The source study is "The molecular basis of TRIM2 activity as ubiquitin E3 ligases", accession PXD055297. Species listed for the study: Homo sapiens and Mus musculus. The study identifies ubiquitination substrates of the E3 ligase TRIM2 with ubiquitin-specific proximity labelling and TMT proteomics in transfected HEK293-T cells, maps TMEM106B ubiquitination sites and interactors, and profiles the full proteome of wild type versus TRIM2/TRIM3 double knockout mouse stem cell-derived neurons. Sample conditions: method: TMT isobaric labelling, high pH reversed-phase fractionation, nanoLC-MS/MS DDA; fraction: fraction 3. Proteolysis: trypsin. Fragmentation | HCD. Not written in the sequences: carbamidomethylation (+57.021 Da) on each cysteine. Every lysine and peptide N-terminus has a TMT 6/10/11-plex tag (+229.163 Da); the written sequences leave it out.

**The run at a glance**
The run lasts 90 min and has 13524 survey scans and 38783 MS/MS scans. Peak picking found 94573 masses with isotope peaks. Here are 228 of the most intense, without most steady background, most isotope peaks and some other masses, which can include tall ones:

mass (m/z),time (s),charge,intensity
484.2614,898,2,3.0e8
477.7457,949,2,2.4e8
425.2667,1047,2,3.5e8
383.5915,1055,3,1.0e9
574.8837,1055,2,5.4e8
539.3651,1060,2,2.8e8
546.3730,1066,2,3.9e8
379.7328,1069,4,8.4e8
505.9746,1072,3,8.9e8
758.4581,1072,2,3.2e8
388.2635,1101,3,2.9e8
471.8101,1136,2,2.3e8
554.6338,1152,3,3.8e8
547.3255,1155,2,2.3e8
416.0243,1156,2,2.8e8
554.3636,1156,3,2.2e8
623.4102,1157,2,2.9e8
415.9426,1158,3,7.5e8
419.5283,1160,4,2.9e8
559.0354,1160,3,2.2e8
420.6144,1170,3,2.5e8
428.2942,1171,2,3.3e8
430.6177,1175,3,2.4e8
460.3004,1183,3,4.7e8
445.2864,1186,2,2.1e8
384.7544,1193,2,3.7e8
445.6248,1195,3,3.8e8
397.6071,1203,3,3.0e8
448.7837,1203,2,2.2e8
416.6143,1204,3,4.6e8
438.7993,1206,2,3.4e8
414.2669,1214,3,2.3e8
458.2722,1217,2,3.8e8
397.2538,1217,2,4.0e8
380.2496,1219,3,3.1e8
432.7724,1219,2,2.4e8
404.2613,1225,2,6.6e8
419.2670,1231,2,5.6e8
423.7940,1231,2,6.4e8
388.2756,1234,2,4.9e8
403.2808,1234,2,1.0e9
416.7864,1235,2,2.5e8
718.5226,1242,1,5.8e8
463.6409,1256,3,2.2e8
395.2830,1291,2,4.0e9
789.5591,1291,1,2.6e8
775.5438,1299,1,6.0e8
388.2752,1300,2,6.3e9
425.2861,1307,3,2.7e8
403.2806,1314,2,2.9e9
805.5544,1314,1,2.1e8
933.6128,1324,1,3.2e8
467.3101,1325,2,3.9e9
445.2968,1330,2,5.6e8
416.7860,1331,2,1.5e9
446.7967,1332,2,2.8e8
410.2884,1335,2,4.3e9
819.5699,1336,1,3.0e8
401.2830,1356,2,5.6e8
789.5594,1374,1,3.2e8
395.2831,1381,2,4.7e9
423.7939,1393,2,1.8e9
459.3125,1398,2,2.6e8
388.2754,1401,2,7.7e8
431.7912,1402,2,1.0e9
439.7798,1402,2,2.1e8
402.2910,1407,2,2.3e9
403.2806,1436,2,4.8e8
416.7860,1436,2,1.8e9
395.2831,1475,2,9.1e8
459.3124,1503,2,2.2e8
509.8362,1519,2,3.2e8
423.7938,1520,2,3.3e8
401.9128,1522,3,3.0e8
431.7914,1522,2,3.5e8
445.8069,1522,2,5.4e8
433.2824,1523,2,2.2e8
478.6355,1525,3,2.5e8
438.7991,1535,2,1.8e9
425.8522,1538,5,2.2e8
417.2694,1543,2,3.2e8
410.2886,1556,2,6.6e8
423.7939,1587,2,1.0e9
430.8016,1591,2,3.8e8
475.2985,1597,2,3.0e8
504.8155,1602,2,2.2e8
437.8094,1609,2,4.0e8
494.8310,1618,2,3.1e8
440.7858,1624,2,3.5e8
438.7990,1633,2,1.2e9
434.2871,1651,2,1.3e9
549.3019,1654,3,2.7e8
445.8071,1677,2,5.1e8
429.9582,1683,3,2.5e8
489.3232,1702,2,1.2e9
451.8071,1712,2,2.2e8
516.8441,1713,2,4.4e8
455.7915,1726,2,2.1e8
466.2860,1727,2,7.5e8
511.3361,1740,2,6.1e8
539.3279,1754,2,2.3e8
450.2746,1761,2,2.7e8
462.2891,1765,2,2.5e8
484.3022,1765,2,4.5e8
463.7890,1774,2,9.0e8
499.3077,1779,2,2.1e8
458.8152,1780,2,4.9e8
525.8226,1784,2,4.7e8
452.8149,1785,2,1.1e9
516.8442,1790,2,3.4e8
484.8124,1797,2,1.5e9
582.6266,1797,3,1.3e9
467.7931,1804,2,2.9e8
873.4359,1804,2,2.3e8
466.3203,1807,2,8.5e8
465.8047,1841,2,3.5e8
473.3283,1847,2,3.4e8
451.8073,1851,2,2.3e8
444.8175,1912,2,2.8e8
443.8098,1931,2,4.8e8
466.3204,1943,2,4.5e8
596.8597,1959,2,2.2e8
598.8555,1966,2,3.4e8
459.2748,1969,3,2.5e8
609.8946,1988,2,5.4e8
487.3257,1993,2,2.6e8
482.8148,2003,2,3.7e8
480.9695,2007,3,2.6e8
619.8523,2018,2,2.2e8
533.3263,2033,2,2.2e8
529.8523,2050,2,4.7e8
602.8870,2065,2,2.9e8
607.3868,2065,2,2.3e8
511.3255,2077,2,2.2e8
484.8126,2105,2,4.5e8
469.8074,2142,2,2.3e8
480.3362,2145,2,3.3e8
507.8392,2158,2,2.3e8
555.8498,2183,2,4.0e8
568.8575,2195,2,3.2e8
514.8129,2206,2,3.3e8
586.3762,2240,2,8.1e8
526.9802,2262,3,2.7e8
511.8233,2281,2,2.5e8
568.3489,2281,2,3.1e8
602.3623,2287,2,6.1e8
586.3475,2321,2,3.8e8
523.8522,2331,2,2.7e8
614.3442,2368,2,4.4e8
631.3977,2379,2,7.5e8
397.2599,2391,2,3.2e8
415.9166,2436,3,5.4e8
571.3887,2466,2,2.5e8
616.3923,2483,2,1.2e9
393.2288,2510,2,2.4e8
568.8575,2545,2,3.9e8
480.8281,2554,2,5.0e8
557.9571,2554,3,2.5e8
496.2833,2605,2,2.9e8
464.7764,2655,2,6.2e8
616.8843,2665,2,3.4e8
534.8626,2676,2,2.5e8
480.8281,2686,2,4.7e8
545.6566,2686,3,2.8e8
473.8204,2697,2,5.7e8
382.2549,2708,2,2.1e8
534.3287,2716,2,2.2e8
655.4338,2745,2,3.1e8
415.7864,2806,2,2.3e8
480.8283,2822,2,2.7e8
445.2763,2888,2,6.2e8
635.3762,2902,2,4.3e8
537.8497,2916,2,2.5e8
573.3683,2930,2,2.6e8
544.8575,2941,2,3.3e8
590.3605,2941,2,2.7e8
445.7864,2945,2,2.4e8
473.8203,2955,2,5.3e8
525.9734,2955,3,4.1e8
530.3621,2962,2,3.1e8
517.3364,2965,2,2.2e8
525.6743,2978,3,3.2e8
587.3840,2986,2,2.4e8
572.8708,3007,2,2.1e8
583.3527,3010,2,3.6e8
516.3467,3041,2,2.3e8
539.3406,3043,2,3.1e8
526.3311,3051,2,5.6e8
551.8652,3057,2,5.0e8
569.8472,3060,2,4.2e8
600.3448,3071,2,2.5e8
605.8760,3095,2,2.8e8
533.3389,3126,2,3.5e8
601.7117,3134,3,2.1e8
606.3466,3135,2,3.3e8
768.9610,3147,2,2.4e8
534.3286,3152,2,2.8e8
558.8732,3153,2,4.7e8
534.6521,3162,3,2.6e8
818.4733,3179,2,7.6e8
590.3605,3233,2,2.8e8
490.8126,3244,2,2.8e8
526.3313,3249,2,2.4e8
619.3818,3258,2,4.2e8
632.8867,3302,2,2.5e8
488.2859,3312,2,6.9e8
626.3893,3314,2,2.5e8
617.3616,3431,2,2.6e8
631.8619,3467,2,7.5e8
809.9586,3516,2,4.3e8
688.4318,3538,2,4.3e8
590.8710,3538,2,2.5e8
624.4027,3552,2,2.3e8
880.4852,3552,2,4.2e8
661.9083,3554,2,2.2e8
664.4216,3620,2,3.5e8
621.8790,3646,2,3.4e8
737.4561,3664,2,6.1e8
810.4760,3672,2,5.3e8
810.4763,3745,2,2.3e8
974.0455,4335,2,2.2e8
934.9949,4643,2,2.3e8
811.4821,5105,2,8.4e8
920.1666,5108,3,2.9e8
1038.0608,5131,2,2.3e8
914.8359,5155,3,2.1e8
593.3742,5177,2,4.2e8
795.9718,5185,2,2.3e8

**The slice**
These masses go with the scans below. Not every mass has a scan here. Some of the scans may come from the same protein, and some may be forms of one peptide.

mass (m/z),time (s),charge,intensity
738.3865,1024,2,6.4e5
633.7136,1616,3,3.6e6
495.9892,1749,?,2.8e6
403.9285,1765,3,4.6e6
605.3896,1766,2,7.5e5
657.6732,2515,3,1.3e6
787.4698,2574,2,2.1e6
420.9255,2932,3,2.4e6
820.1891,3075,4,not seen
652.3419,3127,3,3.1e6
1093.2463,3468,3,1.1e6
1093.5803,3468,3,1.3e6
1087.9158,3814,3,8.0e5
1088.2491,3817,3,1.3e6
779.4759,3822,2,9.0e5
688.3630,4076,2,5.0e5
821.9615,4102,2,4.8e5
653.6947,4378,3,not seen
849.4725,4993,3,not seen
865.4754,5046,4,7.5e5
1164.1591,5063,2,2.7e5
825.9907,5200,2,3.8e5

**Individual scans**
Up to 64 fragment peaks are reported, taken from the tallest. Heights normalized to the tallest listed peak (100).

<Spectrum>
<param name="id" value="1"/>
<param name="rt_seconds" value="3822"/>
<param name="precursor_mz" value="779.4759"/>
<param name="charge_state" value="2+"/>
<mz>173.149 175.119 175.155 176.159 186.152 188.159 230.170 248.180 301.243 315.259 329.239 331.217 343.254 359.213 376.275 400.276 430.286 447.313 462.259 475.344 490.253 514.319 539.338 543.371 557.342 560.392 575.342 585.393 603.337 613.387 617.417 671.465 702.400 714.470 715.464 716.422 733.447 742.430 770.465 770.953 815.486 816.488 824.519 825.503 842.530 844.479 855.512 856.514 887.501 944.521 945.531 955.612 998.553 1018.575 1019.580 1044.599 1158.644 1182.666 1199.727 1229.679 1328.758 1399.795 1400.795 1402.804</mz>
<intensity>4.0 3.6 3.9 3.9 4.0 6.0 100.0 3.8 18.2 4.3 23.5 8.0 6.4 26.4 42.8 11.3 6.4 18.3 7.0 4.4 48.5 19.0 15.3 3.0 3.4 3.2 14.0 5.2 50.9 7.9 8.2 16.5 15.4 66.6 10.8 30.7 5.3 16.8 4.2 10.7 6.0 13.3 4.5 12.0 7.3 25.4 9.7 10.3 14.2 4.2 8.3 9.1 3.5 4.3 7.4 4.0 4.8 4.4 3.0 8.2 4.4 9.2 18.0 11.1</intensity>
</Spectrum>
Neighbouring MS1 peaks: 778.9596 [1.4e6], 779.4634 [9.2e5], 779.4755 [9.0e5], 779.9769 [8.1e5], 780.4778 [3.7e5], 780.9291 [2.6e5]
Interpretation: EMIIQPGIAK (confidence 99%)
Protein: TBC1 domain family member 13 (Tbc1d13, Q8R3D1)
Annotated peaks: 230.17 -> intact tag | 331.22 -> a1 | 359.21 -> b1 | 376.28 -> y1 | 430.29 -> y2-NH3 | 447.31 -> y2 | 462.26 -> a2 | 490.25 -> b2 | 543.37 -> y3-NH3 | 560.39 -> y3 | 575.34 -> a3 | 603.34 -> b3 | 617.42 -> y4 | 714.47 -> y5 | 716.42 -> b4 | 770.47 -> parent-H2O++ | 816.49 -> a5 | 825.50 -> y6-NH3 | 842.53 -> y6 | 844.48 -> b5 | 955.61 -> y7 | 998.55 -> b7 | 1182.67 -> b9 | 1199.73 -> y9
Probably co-isolated: VANVELYYK (2+), giving 400.28 -> b2 | 514.32 -> b3 | 539.34 -> y2 | 613.39 -> b4 | 702.40 -> y3 | 742.43 -> b5 | 815.49 -> y4 | 855.51 -> b6 | 1018.58 -> b7

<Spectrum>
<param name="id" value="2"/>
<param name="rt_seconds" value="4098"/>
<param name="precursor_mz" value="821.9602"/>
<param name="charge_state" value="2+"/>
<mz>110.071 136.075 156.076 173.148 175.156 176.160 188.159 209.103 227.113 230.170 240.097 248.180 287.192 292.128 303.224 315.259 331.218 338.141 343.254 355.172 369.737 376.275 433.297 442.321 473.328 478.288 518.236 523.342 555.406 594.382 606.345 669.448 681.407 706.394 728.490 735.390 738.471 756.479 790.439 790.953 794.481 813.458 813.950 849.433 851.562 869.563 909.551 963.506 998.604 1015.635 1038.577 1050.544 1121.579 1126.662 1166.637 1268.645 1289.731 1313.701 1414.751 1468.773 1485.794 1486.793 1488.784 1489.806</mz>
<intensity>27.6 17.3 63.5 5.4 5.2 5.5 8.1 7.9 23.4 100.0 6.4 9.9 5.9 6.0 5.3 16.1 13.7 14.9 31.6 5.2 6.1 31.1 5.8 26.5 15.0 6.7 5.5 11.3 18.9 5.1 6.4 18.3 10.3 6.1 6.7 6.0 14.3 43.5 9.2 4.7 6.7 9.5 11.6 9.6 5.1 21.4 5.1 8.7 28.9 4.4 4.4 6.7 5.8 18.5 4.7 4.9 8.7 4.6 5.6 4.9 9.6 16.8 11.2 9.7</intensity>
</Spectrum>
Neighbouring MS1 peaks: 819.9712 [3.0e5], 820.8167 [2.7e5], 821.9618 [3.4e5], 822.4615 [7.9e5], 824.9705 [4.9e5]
Interpretation: TFQENLSAFK (confidence 90%)
Protein: E3 ubiquitin-protein ligase SHPRH (Shprh, Q7TPQ3)
Annotated peaks: 230.17 -> intact tag | 303.22 -> a1 | 331.22 -> b1 | 376.28 -> y1 | 478.29 -> b2 | 523.34 -> y2 | 594.38 -> y3 | 606.35 -> b3 | 681.41 -> y4 | 735.39 -> b4 | 813.46 -> parent-NH3++ | 849.43 -> b5

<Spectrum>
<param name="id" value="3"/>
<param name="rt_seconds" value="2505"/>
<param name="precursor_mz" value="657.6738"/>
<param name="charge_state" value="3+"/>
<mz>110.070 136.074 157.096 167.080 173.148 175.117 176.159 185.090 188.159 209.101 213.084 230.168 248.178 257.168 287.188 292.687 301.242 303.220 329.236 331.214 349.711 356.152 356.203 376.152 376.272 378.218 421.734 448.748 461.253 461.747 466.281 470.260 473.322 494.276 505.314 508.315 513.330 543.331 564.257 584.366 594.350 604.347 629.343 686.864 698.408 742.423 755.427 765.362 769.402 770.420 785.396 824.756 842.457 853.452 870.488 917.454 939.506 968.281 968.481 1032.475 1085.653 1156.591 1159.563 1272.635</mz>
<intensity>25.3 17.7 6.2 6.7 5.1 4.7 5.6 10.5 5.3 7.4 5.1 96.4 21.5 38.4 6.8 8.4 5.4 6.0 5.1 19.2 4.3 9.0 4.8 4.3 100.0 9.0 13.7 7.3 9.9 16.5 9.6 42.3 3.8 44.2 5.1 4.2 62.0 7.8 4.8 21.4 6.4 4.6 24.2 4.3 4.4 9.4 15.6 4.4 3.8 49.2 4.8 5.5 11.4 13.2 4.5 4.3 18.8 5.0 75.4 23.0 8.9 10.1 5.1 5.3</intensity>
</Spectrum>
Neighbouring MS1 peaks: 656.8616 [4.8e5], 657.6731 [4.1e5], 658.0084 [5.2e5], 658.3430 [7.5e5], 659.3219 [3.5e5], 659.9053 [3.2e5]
Interpretation: TYYLM[+15.9949]DPSGNAHK (confidence 99%)
Protein: 3-phosphoinositide-dependent protein kinase 1 (Pdpk1, Q9Z2A0)
Annotated peaks: 110.07 -> H immonium | 136.07 -> Y immonium | 157.10 -> int(PS-CO) | 167.08 -> int(PS-H2O) | 185.09 -> int(PS) | 209.10 -> int(AH) | 213.08 -> int(DP) | 230.17 -> intact tag | 257.17 -> y2++ | 292.69 -> y3++ | 303.22 -> a1 | 331.21 -> b1 | 349.71 -> y4++ | 356.15 -> int(PSGN) | 376.15 -> int(LM[+15.9949]D) | 376.27 -> y1 | 378.22 -> y5++ | 421.73 -> y6++ | 461.25 -> y7-H2O++ | 461.75 -> y7-NH3++ | 466.28 -> a2 | 470.26 -> y7++ | 494.28 -> b2 | 513.33 -> y2 | 584.37 -> y3 | 629.34 -> a3 | 698.41 -> y4 | 742.42 -> a4 | 755.43 -> y5 | 770.42 -> b4 | 842.46 -> y6 | 853.45 -> b5-CH4SO | 917.45 -> b5 | 939.51 -> y7 | 968.48 -> b6-CH4SO | 1032.48 -> b6

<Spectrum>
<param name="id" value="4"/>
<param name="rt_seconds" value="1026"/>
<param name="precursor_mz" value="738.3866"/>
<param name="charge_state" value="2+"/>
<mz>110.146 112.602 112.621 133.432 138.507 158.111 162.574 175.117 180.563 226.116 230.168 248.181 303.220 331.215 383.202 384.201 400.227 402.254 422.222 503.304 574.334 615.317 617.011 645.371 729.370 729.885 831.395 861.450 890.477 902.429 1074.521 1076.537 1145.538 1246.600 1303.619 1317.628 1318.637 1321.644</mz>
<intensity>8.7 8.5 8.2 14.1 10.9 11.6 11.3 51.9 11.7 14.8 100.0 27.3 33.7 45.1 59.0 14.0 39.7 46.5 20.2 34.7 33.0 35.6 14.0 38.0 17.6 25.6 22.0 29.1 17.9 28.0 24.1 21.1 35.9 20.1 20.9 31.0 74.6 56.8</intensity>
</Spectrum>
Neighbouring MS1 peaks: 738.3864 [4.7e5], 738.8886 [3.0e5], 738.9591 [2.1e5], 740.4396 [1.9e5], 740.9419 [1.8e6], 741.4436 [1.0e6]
Interpretation: TATAASEQSPGAR (confidence 99%)
Protein: NEDD4-like E3 ubiquitin-protein ligase WWP2 (Wwp2, Q9DBH0)
Annotated peaks: 175.12 -> y1 | 226.12 -> int(PGA) | 230.17 -> intact tag | 303.22 -> a1 | 331.22 -> b1 | 383.20 -> y4-NH3 | 400.23 -> y4 | 402.25 -> b2 | 503.30 -> b3 | 574.33 -> b4 | 615.32 -> y6 | 645.37 -> b5 | 729.37 -> parent-H2O++ | 729.89 -> parent-NH3++ | 831.40 -> y8 | 861.45 -> b7 | 902.43 -> y9 | 1074.52 -> y11 | 1076.54 -> b9 | 1145.54 -> y12

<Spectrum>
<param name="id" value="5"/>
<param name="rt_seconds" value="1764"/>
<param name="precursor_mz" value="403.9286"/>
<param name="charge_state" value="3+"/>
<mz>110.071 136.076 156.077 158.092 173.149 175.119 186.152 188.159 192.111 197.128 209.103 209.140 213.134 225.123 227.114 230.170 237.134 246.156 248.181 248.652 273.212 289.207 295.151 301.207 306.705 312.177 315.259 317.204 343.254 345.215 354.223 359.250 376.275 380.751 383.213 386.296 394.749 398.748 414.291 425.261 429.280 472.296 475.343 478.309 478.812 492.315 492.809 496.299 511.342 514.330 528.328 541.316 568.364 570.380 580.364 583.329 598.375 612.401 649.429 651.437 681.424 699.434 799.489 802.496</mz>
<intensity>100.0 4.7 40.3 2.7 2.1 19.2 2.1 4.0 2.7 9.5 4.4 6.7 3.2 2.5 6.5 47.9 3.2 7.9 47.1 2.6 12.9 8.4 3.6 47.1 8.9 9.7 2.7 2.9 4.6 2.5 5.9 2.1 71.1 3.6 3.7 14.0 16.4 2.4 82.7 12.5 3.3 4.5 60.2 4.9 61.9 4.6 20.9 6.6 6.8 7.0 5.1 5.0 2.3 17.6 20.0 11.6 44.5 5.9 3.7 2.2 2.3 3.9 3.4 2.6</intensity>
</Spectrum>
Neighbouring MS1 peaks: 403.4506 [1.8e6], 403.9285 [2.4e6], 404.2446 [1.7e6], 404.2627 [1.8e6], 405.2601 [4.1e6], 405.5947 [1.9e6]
Interpretation: ALPSHVK (confidence 99%)
Protein: NEDD4-like E3 ubiquitin-protein ligase WWP2 (Wwp2, Q9DBH0) (or a close relative)
Annotated peaks: 110.07 -> H immonium | 209.14 -> int(HV-CO) | 230.17 -> intact tag | 237.13 -> int(HV) | 273.21 -> a1 | 301.21 -> b1 | 306.71 -> y3++ | 359.25 -> y1-NH3 | 376.28 -> y1 | 386.30 -> a2 | 398.75 -> y5++ | 414.29 -> b2 | 475.34 -> y2 | 511.34 -> b3 | 570.38 -> a4 | 580.36 -> b4-H2O | 598.38 -> b4 | 612.40 -> y3 | 681.42 -> y4-H2O | 699.43 -> y4

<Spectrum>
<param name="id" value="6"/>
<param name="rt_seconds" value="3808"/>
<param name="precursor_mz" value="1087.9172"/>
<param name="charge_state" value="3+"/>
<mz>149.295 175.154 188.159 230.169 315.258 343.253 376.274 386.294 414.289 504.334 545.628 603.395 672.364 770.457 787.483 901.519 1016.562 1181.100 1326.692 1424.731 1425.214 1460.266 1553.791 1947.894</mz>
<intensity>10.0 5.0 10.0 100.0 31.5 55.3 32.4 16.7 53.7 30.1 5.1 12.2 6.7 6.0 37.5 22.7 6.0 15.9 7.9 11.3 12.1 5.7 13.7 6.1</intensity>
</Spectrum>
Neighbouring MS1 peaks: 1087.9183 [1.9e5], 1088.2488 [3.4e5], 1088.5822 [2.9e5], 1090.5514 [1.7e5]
Interpretation: LAPASTMASQRPVSSTGINFDNPSVQK (confidence 90%)
Protein: Nuclear receptor coactivator 5 (Ncoa5, Q91W39)
Annotated peaks: 230.17 -> intact tag | 315.26 -> a1 | 343.25 -> b1 | 376.27 -> y1 | 386.29 -> a2 | 414.29 -> b2 | 504.33 -> y2 | 603.40 -> y3 | 672.36 -> b11++ | 770.46 -> b6 | 787.48 -> y5 | 1016.56 -> y7 | 1181.10 -> b21++ | 1326.69 -> b11-NH3 | 1424.73 -> y25++ | 1460.27 -> y26++

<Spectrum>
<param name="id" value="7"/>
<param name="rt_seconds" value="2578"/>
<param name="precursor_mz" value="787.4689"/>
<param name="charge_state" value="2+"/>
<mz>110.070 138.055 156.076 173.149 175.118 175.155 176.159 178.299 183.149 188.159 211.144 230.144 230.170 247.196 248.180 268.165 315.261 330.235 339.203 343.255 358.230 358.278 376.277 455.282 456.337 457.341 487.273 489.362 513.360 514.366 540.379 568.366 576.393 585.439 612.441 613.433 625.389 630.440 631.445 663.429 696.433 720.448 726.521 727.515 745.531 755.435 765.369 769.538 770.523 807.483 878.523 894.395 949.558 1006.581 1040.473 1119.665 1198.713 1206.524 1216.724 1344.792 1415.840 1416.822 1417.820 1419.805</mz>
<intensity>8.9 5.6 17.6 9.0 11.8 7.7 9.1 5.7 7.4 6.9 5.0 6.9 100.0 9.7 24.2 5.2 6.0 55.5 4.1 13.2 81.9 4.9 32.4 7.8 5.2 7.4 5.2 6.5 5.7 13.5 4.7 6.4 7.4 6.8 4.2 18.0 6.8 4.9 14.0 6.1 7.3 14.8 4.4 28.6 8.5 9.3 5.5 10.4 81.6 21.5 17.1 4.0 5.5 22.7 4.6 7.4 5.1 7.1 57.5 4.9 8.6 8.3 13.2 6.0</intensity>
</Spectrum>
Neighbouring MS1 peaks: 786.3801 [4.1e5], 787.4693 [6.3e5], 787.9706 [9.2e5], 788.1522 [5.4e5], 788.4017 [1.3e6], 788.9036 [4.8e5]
Interpretation: QPLGAASGSSLK (confidence 99%)
Protein: Nuclear receptor coactivator 5 (Ncoa5, Q91W39)
Annotated peaks: 183.15 -> int(PL-CO) | 211.14 -> int(PL) | 230.17 -> intact tag | 268.17 -> int(PLG) | 330.24 -> a1 | 339.20 -> int(PLGA) | 358.23 -> b1 | 376.28 -> y1 | 455.28 -> b2 | 489.36 -> y2 | 540.38 -> a3 | 568.37 -> b3 | 576.39 -> y3 | 625.39 -> b4 | 663.43 -> y4 | 696.43 -> b5 | 720.45 -> y5 | 807.48 -> y6 | 878.52 -> y7 | 949.56 -> y8 | 1006.58 -> y9 | 1119.67 -> y10 | 1198.71 -> y11-H2O | 1216.72 -> y11

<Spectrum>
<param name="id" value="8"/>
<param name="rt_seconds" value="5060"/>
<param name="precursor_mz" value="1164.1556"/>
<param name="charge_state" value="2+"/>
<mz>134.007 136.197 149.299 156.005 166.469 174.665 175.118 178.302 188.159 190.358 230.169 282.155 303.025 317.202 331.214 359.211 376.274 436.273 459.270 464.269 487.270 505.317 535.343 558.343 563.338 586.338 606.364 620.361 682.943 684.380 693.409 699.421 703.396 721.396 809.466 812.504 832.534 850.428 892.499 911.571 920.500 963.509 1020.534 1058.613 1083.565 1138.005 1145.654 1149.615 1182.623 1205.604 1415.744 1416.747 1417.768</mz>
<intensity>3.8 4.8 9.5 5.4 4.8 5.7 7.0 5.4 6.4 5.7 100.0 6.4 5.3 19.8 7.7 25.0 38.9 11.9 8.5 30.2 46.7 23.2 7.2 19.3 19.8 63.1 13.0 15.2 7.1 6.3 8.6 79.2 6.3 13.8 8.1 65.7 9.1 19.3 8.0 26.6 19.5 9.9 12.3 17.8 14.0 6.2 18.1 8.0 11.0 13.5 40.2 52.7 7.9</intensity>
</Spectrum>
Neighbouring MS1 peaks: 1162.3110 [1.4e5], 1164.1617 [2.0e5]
Interpretation: SFVGTAQYVSPELLTEK (confidence 90%)
Protein: 3-phosphoinositide-dependent protein kinase 1 (Pdpk1, Q9Z2A0) (or a close relative)
Annotated peaks: 230.17 -> intact tag | 317.20 -> b1 | 376.27 -> y1 | 436.27 -> a2 | 464.27 -> b2 | 505.32 -> y2 | 535.34 -> a3 | 563.34 -> b3 | 606.36 -> y3 | 620.36 -> b4 | 693.41 -> a5 | 703.40 -> b5-H2O | 721.40 -> b5 | 832.53 -> y5 | 920.50 -> b7 | 1058.61 -> y7 | 1083.57 -> b8 | 1145.65 -> y8 | 1182.62 -> b9
Probably co-isolated: EQVLLVPLGQGLGCQEK (2+), giving 487.27 -> b2 | 586.34 -> b3 | 699.42 -> b4 | 812.50 -> b5 | 850.43 -> y5 | 911.57 -> b6 | 963.51 -> y6 | 1020.53 -> y7 | 1205.60 -> y9 | 1415.74 -> y11

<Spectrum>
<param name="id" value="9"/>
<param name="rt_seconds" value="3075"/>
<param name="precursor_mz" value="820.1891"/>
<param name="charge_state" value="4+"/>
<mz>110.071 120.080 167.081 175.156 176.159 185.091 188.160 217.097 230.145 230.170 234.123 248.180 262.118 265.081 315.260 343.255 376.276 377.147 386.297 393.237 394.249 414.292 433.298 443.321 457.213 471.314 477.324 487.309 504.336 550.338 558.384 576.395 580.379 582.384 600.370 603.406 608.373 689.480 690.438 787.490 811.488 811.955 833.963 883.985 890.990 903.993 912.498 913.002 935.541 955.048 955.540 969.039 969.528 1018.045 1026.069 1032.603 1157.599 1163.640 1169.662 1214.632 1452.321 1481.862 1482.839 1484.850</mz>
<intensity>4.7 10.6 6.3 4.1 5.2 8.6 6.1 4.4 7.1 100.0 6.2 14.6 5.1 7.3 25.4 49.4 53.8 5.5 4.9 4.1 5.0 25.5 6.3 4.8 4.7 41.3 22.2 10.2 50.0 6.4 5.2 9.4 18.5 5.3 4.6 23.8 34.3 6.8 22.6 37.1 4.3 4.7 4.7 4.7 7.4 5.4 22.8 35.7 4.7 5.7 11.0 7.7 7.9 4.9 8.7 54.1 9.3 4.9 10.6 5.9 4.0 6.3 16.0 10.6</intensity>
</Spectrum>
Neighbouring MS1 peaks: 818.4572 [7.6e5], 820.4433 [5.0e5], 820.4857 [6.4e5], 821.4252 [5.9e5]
Compared with scan 6, this peptide measures about 16.00 Da heavier. Shared peaks include scan 6's b1, b2, y1, y2, y3 and y5.
Interpretation: LAPASTM[+15.9949]ASQRPVSSTGINFDNPSVQK (confidence 90%)
Protein: Nuclear receptor coactivator 5 (Ncoa5, Q91W39)
Annotated peaks: 120.08 -> F immonium | 230.17 -> intact tag | 315.26 -> a1 | 343.26 -> b1 | 376.28 -> y1 | 377.15 -> int(NFD) | 386.30 -> a2 | 394.25 -> y5++ | 414.29 -> b2 | 487.31 -> y2-NH3 | 504.34 -> y2 | 582.38 -> b4 | 603.41 -> y3 | 690.44 -> y4 | 787.49 -> y5 | 1163.64 -> y8

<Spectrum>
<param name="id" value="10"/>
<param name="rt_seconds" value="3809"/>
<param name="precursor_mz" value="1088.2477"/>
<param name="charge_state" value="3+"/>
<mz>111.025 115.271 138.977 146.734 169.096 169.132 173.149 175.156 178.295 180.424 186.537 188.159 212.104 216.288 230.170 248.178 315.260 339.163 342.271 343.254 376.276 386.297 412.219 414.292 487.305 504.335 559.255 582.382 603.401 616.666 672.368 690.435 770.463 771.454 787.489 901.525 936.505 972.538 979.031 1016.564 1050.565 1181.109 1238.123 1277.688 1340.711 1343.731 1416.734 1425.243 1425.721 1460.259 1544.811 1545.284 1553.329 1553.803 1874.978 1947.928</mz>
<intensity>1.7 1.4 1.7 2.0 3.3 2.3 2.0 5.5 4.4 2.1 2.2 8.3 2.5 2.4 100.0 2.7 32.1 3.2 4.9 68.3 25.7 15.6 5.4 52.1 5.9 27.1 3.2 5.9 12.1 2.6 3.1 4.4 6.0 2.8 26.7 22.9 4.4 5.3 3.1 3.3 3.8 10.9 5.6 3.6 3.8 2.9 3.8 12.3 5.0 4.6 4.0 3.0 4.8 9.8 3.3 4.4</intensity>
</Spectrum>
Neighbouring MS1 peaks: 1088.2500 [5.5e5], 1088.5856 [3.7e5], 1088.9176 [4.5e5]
Interpretation: LAPASTMASQRPVSSTGINFDNPSVQK with an M+1 precursor (confidence 99%)
Protein: Nuclear receptor coactivator 5 (Ncoa5, Q91W39)
Annotated peaks: 169.10 -> int(AP) | 212.10 -> int(NP) | 230.17 -> intact tag | 315.26 -> a1 | 343.25 -> b1 | 376.28 -> y1 | 386.30 -> a2 | 412.22 -> int(PSVQ) | 414.29 -> b2 | 487.31 -> y2-NH3 | 504.34 -> y2 | 559.26 -> int(PASTMA) | 582.38 -> b4 | 603.40 -> y3 | 672.37 -> b11++ | 690.44 -> y4 | 770.46 -> b6 | 787.49 -> y5 | 901.53 -> y6 | 936.51 -> b17++ | 972.54 -> b8 | 1016.56 -> y7 | 1181.11 -> b21++ | 1238.12 -> b22++ | 1343.73 -> b11 | 1460.26 -> y26++

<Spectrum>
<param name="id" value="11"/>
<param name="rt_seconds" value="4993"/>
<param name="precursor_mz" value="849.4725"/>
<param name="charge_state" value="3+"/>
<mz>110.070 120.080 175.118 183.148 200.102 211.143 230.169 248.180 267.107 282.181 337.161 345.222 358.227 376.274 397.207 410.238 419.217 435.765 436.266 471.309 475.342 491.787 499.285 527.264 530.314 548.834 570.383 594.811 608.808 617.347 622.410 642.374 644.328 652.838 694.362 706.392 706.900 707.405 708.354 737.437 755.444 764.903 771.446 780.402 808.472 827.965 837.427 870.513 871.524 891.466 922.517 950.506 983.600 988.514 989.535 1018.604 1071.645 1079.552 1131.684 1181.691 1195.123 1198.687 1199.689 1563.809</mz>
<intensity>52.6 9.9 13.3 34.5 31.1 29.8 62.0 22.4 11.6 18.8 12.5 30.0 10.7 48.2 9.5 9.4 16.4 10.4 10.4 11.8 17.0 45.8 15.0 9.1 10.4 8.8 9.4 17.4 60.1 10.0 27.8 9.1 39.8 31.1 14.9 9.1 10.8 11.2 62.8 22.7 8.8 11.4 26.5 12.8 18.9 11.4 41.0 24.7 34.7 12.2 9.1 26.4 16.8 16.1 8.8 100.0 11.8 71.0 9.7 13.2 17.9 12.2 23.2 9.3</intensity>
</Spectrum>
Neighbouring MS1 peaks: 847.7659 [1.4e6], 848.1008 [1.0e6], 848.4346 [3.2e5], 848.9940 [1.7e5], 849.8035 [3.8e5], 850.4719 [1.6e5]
Interpretation: QATSYGIEHAQLPLADFVK (confidence 99%)
Protein: tRNA methyltransferase 10 homolog A (Trmt10a, Q8C1Z8)
Annotated peaks: 110.07 -> H immonium | 120.08 -> F immonium | 183.15 -> int(LP-CO) | 200.10 -> int(AQ) | 211.14 -> int(LP) | 230.17 -> intact tag | 267.11 -> int(EH) | 282.18 -> int(PLA) | 337.16 -> int(HAQ) | 358.23 -> b1 | 376.27 -> y1 | 397.21 -> int(PLAD) | 410.24 -> int(AQLP) | 475.34 -> y2 | 530.31 -> b3 | 608.81 -> b9++ | 617.35 -> b4 | 622.41 -> y3 | 644.33 -> b10++ | 708.35 -> b11++ | 737.44 -> y4 | 764.90 -> b12++ | 780.40 -> b5 | 808.47 -> y5 | 837.43 -> b6 | 922.52 -> a7 | 950.51 -> b7 | 1018.60 -> y7 | 1079.55 -> b8 | 1131.68 -> y8

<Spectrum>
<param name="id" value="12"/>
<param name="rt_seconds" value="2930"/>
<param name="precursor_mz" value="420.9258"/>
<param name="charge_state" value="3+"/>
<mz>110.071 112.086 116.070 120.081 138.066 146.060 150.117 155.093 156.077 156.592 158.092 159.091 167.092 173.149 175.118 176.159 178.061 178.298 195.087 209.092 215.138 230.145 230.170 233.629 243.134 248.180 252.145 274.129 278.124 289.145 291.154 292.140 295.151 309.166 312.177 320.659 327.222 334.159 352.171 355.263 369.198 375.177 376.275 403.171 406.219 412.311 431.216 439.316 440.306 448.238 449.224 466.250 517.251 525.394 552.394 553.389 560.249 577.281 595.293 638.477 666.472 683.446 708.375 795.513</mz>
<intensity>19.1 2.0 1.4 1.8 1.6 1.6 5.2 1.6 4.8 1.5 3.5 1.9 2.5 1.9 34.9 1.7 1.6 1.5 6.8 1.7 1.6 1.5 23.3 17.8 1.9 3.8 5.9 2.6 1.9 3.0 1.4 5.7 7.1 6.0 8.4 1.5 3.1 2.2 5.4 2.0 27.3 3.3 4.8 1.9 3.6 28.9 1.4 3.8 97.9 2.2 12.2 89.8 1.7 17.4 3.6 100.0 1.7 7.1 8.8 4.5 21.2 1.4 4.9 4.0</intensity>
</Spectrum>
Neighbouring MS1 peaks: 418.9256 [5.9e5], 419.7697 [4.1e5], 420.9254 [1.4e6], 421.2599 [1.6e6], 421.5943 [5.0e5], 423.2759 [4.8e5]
Interpretation: PLLLEPGHR (confidence 99%)
Protein: Tubulin--tyrosine ligase (Ttl, P38585)
Annotated peaks: 110.07 -> H immonium | 112.09 -> R-NH3 immonium | 156.59 -> y2++ | 158.09 -> y1-NH3 | 167.09 -> int(GH-CO) | 175.12 -> y1 | 195.09 -> int(GH) | 215.14 -> int(LE-CO) | 230.17 -> intact tag | 233.63 -> y4++ | 243.13 -> int(LE) | 289.15 -> y5-H2O++ | 292.14 -> int(PGH) | 295.15 -> y2-NH3 | 312.18 -> y2 | 327.22 -> b1 | 352.17 -> y3-NH3 | 369.20 -> y3 | 412.31 -> a2 | 440.31 -> b2 | 448.24 -> y4-H2O | 449.22 -> y4-NH3 | 466.25 -> y4 | 525.39 -> a3 | 553.39 -> b3 | 577.28 -> y5-H2O | 595.29 -> y5 | 638.48 -> a4 | 666.47 -> b4 | 708.38 -> y6 | 795.51 -> b5

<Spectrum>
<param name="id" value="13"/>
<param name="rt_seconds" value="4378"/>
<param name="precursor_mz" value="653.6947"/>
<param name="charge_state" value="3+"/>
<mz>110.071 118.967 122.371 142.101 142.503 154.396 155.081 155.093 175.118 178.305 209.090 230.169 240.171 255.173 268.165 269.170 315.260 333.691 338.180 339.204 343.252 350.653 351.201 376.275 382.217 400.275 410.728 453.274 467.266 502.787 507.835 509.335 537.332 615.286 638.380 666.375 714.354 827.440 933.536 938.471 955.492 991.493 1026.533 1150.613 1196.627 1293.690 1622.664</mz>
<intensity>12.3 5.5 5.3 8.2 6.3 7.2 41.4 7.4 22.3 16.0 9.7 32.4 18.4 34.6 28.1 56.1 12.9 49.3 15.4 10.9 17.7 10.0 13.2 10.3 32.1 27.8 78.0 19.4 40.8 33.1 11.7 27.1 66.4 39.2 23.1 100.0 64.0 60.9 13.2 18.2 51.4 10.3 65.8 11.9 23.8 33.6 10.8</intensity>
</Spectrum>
Interpretation: LGHEPGLAQLVNYYR (confidence 99%)
Protein: Tubulin--tyrosine ligase (Ttl, P38585)
Annotated peaks: 110.07 -> H immonium | 155.08 -> int(PG) | 175.12 -> y1 | 230.17 -> intact tag | 268.17 -> int(PGL) | 269.17 -> b3++ | 315.26 -> a1 | 333.69 -> b4++ | 338.18 -> y2 | 339.20 -> int(PGLA) | 343.25 -> b1 | 382.22 -> b5++ | 400.28 -> b2 | 410.73 -> b6++ | 467.27 -> b7++ | 502.79 -> b8++ | 509.34 -> a3 | 537.33 -> b3 | 615.29 -> y4 | 638.38 -> a4 | 666.38 -> b4 | 714.35 -> y5 | 827.44 -> y6 | 933.54 -> b7 | 938.47 -> y7-NH3 | 955.49 -> y7 | 1026.53 -> y8 | 1196.63 -> y10 | 1293.69 -> y11

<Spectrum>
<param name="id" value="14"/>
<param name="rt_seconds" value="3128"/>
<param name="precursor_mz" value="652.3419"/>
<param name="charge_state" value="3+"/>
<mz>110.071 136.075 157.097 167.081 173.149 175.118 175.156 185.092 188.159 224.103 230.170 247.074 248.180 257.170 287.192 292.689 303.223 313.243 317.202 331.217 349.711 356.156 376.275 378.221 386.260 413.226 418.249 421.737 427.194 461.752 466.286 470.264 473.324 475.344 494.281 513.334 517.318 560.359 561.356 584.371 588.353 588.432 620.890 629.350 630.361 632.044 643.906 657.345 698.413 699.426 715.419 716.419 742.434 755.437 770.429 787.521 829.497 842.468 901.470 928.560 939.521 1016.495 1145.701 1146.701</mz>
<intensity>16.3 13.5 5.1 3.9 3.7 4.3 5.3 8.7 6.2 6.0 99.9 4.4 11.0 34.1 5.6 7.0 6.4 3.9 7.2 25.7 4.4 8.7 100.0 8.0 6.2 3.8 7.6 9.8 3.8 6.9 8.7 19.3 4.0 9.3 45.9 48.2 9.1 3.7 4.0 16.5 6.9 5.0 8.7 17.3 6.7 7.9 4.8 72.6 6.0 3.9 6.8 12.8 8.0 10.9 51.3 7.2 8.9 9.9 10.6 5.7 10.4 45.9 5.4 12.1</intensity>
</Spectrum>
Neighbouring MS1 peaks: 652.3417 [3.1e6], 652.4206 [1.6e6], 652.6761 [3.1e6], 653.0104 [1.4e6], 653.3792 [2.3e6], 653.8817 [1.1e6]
Compared with scan 3, the neutral mass is about 16.00 Da lighter. Shared peaks include scan 3's y4, y4++, y5, y5++, y6, y6++, y7 and y7++. Moved by the same mass: scan 3's b5 to 901.47, b6 to 1016.50.
Interpretation: TYYLMDPSGNAHK (confidence 99%)
Protein: 3-phosphoinositide-dependent protein kinase 1 (Pdpk1, Q9Z2A0)
Annotated peaks: 110.07 -> H immonium | 136.08 -> Y immonium | 157.10 -> int(PS-CO) | 167.08 -> int(PS-H2O) | 185.09 -> int(PS) | 230.17 -> intact tag | 247.07 -> int(MD) | 257.17 -> y2++ | 292.69 -> y3++ | 303.22 -> a1 | 331.22 -> b1 | 349.71 -> y4++ | 356.16 -> int(PSGN) | 376.28 -> y1 | 378.22 -> y5++ | 413.23 -> y6-NH3++ | 421.74 -> y6++ | 427.19 -> int(PSGNA) | 461.75 -> y7-NH3++ | 466.29 -> a2 | 470.26 -> y7++ | 494.28 -> b2 | 513.33 -> y2 | 584.37 -> y3 | 629.35 -> a3 | 657.35 -> b3 | 698.41 -> y4 | 742.43 -> a4 | 755.44 -> y5 | 770.43 -> b4 | 842.47 -> y6 | 901.47 -> b5 | 939.52 -> y7 | 1016.50 -> b6
Probably co-isolated: STVAQLVK (2+), giving 418.25 -> b2 | 475.34 -> y2 | 517.32 -> b3 | 588.35 -> b4 | 588.43 -> y3 | 716.42 -> b5 | 787.52 -> y5 | 829.50 -> b6 | 928.56 -> b7

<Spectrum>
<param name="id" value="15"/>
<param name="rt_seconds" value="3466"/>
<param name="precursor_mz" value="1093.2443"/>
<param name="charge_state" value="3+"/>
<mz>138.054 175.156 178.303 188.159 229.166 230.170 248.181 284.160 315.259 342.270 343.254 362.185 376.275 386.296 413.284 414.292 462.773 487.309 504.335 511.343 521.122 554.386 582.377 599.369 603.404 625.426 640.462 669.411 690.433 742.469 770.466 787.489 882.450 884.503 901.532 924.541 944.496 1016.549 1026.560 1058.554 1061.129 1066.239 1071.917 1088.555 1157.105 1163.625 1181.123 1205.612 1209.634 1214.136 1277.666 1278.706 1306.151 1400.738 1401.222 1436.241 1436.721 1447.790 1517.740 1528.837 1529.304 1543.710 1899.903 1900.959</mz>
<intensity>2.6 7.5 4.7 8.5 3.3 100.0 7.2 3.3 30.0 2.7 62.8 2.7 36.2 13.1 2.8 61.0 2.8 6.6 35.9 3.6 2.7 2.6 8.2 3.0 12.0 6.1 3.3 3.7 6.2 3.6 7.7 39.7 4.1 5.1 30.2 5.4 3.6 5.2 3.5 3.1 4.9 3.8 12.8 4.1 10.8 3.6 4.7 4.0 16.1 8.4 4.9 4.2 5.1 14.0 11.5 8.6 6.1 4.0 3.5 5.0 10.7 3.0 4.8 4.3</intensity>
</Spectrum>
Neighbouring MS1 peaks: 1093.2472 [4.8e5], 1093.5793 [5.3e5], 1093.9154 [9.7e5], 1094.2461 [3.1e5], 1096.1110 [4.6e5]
The same neutral mass as scan 9, in a different charge state, but 7 min later. Shared peaks include scan 9's b2, b4, y1, y2, y3, y4, y5 and y8.
Interpretation: LAPASTM[+15.9949]ASQRPVSSTGINFDNPSVQK (confidence 99%)
Protein: Nuclear receptor coactivator 5 (Ncoa5, Q91W39)
Annotated peaks: 230.17 -> intact tag | 284.16 -> int(PVS) | 315.26 -> a1 | 343.25 -> b1 | 376.28 -> y1 | 386.30 -> a2 | 414.29 -> b2 | 487.31 -> y2-NH3 | 504.34 -> y2 | 511.34 -> b3 | 554.39 -> a4 | 582.38 -> b4 | 603.40 -> y3 | 669.41 -> b5 | 690.43 -> y4 | 742.47 -> a6 | 770.47 -> b6 | 787.49 -> y5 | 884.50 -> y6-NH3 | 901.53 -> y6 | 924.54 -> b8-CH4SO | 944.50 -> b17++ | 1016.55 -> y7 | 1071.92 -> parent-CH4SO+++ | 1163.63 -> y8 | 1181.12 -> y20++ | 1277.67 -> y9 | 1447.79 -> y11

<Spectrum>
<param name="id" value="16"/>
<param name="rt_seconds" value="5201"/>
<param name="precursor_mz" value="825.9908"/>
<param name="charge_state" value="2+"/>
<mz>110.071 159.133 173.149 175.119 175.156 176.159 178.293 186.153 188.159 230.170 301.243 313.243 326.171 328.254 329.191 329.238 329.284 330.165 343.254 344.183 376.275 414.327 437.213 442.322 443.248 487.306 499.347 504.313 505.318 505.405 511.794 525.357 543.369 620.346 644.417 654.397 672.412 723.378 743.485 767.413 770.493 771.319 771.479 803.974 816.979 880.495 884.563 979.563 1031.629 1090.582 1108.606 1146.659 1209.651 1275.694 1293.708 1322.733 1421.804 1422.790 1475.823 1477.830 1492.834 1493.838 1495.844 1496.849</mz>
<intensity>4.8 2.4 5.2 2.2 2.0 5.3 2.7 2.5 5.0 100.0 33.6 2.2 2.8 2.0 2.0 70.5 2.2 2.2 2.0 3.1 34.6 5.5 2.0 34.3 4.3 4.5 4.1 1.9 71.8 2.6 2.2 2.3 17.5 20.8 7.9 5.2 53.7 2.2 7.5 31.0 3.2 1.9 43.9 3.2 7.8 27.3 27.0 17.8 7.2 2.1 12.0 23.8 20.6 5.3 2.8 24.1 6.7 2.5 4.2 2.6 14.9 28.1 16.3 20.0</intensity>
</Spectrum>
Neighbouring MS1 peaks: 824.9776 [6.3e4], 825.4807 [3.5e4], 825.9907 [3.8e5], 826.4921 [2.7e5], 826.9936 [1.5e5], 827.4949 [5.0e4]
Interpretation: VELLSLFDEK (confidence 65%) or EVLLSLFDEK (confidence 10%)
Annotated peaks (first sequence): 230.17 -> intact tag | 301.24 -> a1 | 329.24 -> b1 | 376.28 -> y1 | 443.25 -> int(ELLS) | 487.31 -> y2-H2O | 505.32 -> y2 | 543.37 -> a3 | 620.35 -> y3 | 743.49 -> a5 | 767.41 -> y4 | 771.48 -> b5 | 816.98 -> parent-H2O++ | 880.50 -> y5 | 884.56 -> b6 | 1031.63 -> b7 | 1146.66 -> b8 | 1275.69 -> b9 | 1322.73 -> y9

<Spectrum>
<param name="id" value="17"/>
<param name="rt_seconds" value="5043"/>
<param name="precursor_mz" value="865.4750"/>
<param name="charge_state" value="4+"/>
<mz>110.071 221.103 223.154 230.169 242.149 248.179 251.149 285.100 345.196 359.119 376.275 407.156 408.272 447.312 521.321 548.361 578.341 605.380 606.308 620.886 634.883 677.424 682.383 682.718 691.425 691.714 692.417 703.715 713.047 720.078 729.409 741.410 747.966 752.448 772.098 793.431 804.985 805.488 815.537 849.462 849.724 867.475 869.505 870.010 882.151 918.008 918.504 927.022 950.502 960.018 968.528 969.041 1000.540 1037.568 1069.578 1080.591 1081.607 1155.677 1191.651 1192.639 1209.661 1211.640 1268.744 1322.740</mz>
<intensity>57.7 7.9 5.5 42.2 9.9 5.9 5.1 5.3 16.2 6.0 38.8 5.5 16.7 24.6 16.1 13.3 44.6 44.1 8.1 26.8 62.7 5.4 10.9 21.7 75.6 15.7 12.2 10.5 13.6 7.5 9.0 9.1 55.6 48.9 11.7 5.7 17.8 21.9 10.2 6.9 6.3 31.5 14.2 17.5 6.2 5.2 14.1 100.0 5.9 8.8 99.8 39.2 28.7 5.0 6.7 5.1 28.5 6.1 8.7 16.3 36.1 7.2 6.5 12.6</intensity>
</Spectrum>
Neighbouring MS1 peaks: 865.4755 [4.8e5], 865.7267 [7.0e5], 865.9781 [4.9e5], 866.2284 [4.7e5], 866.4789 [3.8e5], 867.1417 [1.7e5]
Interpretation: DLKPENILLNEDM[+15.9949]HIQITDFGTAK (confidence 99%)
Protein: 3-phosphoinositide-dependent protein kinase 1 (Pdpk1, Q9Z2A0)
Annotated peaks: 110.07 -> H immonium | 223.15 -> int(HI-CO) | 230.17 -> intact tag | 242.15 -> int(IQ) | 251.15 -> int(HI) | 285.10 -> int(M[+15.9949]H) | 345.20 -> b1 | 359.12 -> int(NED) | 376.28 -> y1 | 408.27 -> b3++ | 447.31 -> y2 | 521.32 -> b5++ | 548.36 -> y3 | 578.34 -> b6++ | 605.38 -> y4 | 634.88 -> b7++ | 691.43 -> b8++ | 713.05 -> b14+++ | 747.97 -> b9++ | 752.45 -> y5 | 793.43 -> b16+++ | 804.99 -> b10++ | 805.49 -> b10++ iso1 | 815.54 -> b3 | 849.46 -> y6-H2O | 867.48 -> y6 | 869.51 -> b11++ | 870.01 -> b11++ iso1 | 918.01 -> b12-H2O++ | 918.50 -> b12-NH3++ | 927.02 -> b12++ | 968.53 -> y7 | 1000.54 -> b13++ | 1081.61 -> y8 | 1155.68 -> b6 | 1191.65 -> y9-H2O | 1192.64 -> y9-NH3 | 1209.66 -> y9 | 1322.74 -> y10

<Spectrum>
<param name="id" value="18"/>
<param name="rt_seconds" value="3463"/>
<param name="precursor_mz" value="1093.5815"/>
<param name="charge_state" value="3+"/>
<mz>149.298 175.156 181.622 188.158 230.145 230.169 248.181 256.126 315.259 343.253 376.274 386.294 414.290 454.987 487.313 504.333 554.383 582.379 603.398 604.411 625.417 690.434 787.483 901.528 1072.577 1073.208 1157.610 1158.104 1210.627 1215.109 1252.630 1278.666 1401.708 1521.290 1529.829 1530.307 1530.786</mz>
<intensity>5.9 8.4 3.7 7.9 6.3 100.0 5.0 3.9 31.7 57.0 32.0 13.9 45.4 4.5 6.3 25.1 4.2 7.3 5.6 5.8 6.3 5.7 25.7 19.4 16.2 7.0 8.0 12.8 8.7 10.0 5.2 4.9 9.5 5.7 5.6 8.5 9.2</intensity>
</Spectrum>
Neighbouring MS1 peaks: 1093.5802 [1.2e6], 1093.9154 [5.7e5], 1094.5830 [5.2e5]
Interpretation: LAPASTM[+15.9949]ASQRPVSSTGINFDNPSVQK with an M+1 precursor (confidence 85%)
Protein: Nuclear receptor coactivator 5 (Ncoa5, Q91W39)
Annotated peaks: 230.17 -> intact tag | 256.13 -> int(PAS) | 315.26 -> a1 | 343.25 -> b1 | 376.27 -> y1 | 386.29 -> a2 | 414.29 -> b2 | 504.33 -> y2 | 554.38 -> a4 | 582.38 -> b4 | 603.40 -> y3 | 690.43 -> y4 | 787.48 -> y5 | 901.53 -> y6

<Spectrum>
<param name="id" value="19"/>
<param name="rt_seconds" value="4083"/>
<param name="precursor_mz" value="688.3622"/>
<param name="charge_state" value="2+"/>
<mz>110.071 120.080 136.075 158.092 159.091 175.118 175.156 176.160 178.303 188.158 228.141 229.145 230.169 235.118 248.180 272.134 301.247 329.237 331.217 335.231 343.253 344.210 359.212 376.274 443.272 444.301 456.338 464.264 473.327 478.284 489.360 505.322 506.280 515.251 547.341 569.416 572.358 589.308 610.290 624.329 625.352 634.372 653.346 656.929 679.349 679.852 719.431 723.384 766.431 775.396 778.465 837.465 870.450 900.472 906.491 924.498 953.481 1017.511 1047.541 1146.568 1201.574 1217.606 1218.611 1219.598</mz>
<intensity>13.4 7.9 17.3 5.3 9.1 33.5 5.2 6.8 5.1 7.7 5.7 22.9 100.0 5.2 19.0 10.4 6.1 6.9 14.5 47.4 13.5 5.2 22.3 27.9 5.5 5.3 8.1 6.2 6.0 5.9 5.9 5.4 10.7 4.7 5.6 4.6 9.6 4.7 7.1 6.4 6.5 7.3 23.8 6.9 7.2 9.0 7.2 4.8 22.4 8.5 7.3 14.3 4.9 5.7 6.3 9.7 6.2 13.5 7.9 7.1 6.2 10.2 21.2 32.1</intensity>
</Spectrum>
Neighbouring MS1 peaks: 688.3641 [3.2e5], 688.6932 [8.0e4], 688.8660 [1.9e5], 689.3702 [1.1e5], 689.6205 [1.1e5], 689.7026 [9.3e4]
Interpretation: EFFLASYNR (confidence 99%)
Protein: Tubulin--tyrosine ligase (Ttl, P38585)
Annotated peaks: 120.08 -> F immonium | 136.08 -> Y immonium | 158.09 -> y1-NH3 | 175.12 -> y1 | 230.17 -> intact tag | 272.13 -> y2-NH3 | 331.22 -> a1 | 359.21 -> b1 | 478.28 -> a2 | 506.28 -> b2 | 610.29 -> y5 | 625.35 -> a3 | 653.35 -> b3 | 679.35 -> parent-H2O++ | 679.85 -> parent-NH3++ | 766.43 -> b4 | 837.47 -> b5 | 870.45 -> y7 | 906.49 -> b6-H2O | 924.50 -> b6 | 1017.51 -> y8

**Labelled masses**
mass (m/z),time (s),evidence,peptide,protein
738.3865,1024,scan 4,TATAASEQSPGAR,Wwp2
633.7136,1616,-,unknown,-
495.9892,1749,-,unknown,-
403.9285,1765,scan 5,ALPSHVK,Wwp2 (or a close relative)
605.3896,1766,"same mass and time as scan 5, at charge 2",ALPSHVK,Wwp2 (or a close relative)
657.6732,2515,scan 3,TYYLM[+15.9949]DPSGNAHK,Pdpk1
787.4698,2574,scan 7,QPLGAASGSSLK,Ncoa5
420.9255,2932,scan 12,PLLLEPGHR,Ttl
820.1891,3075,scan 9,LAPASTM[+15.9949]ASQRPVSSTGINFDNPSVQK,Ncoa5
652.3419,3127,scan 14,TYYLMDPSGNAHK,Pdpk1
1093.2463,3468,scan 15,LAPASTM[+15.9949]ASQRPVSSTGINFDNPSVQK,Ncoa5
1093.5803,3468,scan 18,LAPASTM[+15.9949]ASQRPVSSTGINFDNPSVQK with an M+1 precursor,Ncoa5
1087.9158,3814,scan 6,LAPASTMASQRPVSSTGINFDNPSVQK,Ncoa5
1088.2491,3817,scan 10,LAPASTMASQRPVSSTGINFDNPSVQK with an M+1 precursor,Ncoa5
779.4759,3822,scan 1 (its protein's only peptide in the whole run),EMIIQPGIAK,Tbc1d13 (rests on one peptide)
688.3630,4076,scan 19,EFFLASYNR,Ttl
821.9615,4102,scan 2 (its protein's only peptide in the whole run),TFQENLSAFK,Shprh (rests on one peptide)
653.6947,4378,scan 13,LGHEPGLAQLVNYYR,Ttl
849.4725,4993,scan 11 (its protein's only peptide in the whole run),QATSYGIEHAQLPLADFVK,Trmt10a (rests on one peptide)
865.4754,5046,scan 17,DLKPENILLNEDM[+15.9949]HIQITDFGTAK,Pdpk1
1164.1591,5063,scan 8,SFVGTAQYVSPELLTEK,Pdpk1 (or a close relative)
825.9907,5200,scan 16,VELLSLFDEK (uncertain),-

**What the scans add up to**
- Scans 3, 8, 14 and 17: 3 peptides of 3-phosphoinositide-dependent protein kinase 1 (Pdpk1, Q9Z2A0). These scans cover residues 208-231, 244-260 and 525-537 of its 559 residues. 1 of the peptides could also come from a close relative.
- Scans 4 and 5: 2 peptides of NEDD4-like E3 ubiquitin-protein ligase WWP2 (Wwp2, Q9DBH0). These scans cover residues 203-215 and 510-516 of its 870 residues. 1 of the peptides could also come from a close relative.
- Scans 6, 7, 9, 10, 15 and 18: 2 peptides of Nuclear receptor coactivator 5 (Ncoa5, Q91W39). These scans cover residues 389-400 and 516-542 of its 579 residues.
- Scans 12, 13 and 19: 3 peptides of Tubulin--tyrosine ligase (Ttl, P38585). These scans cover residues 52-66, 129-137 and 189-197 of its 377 residues.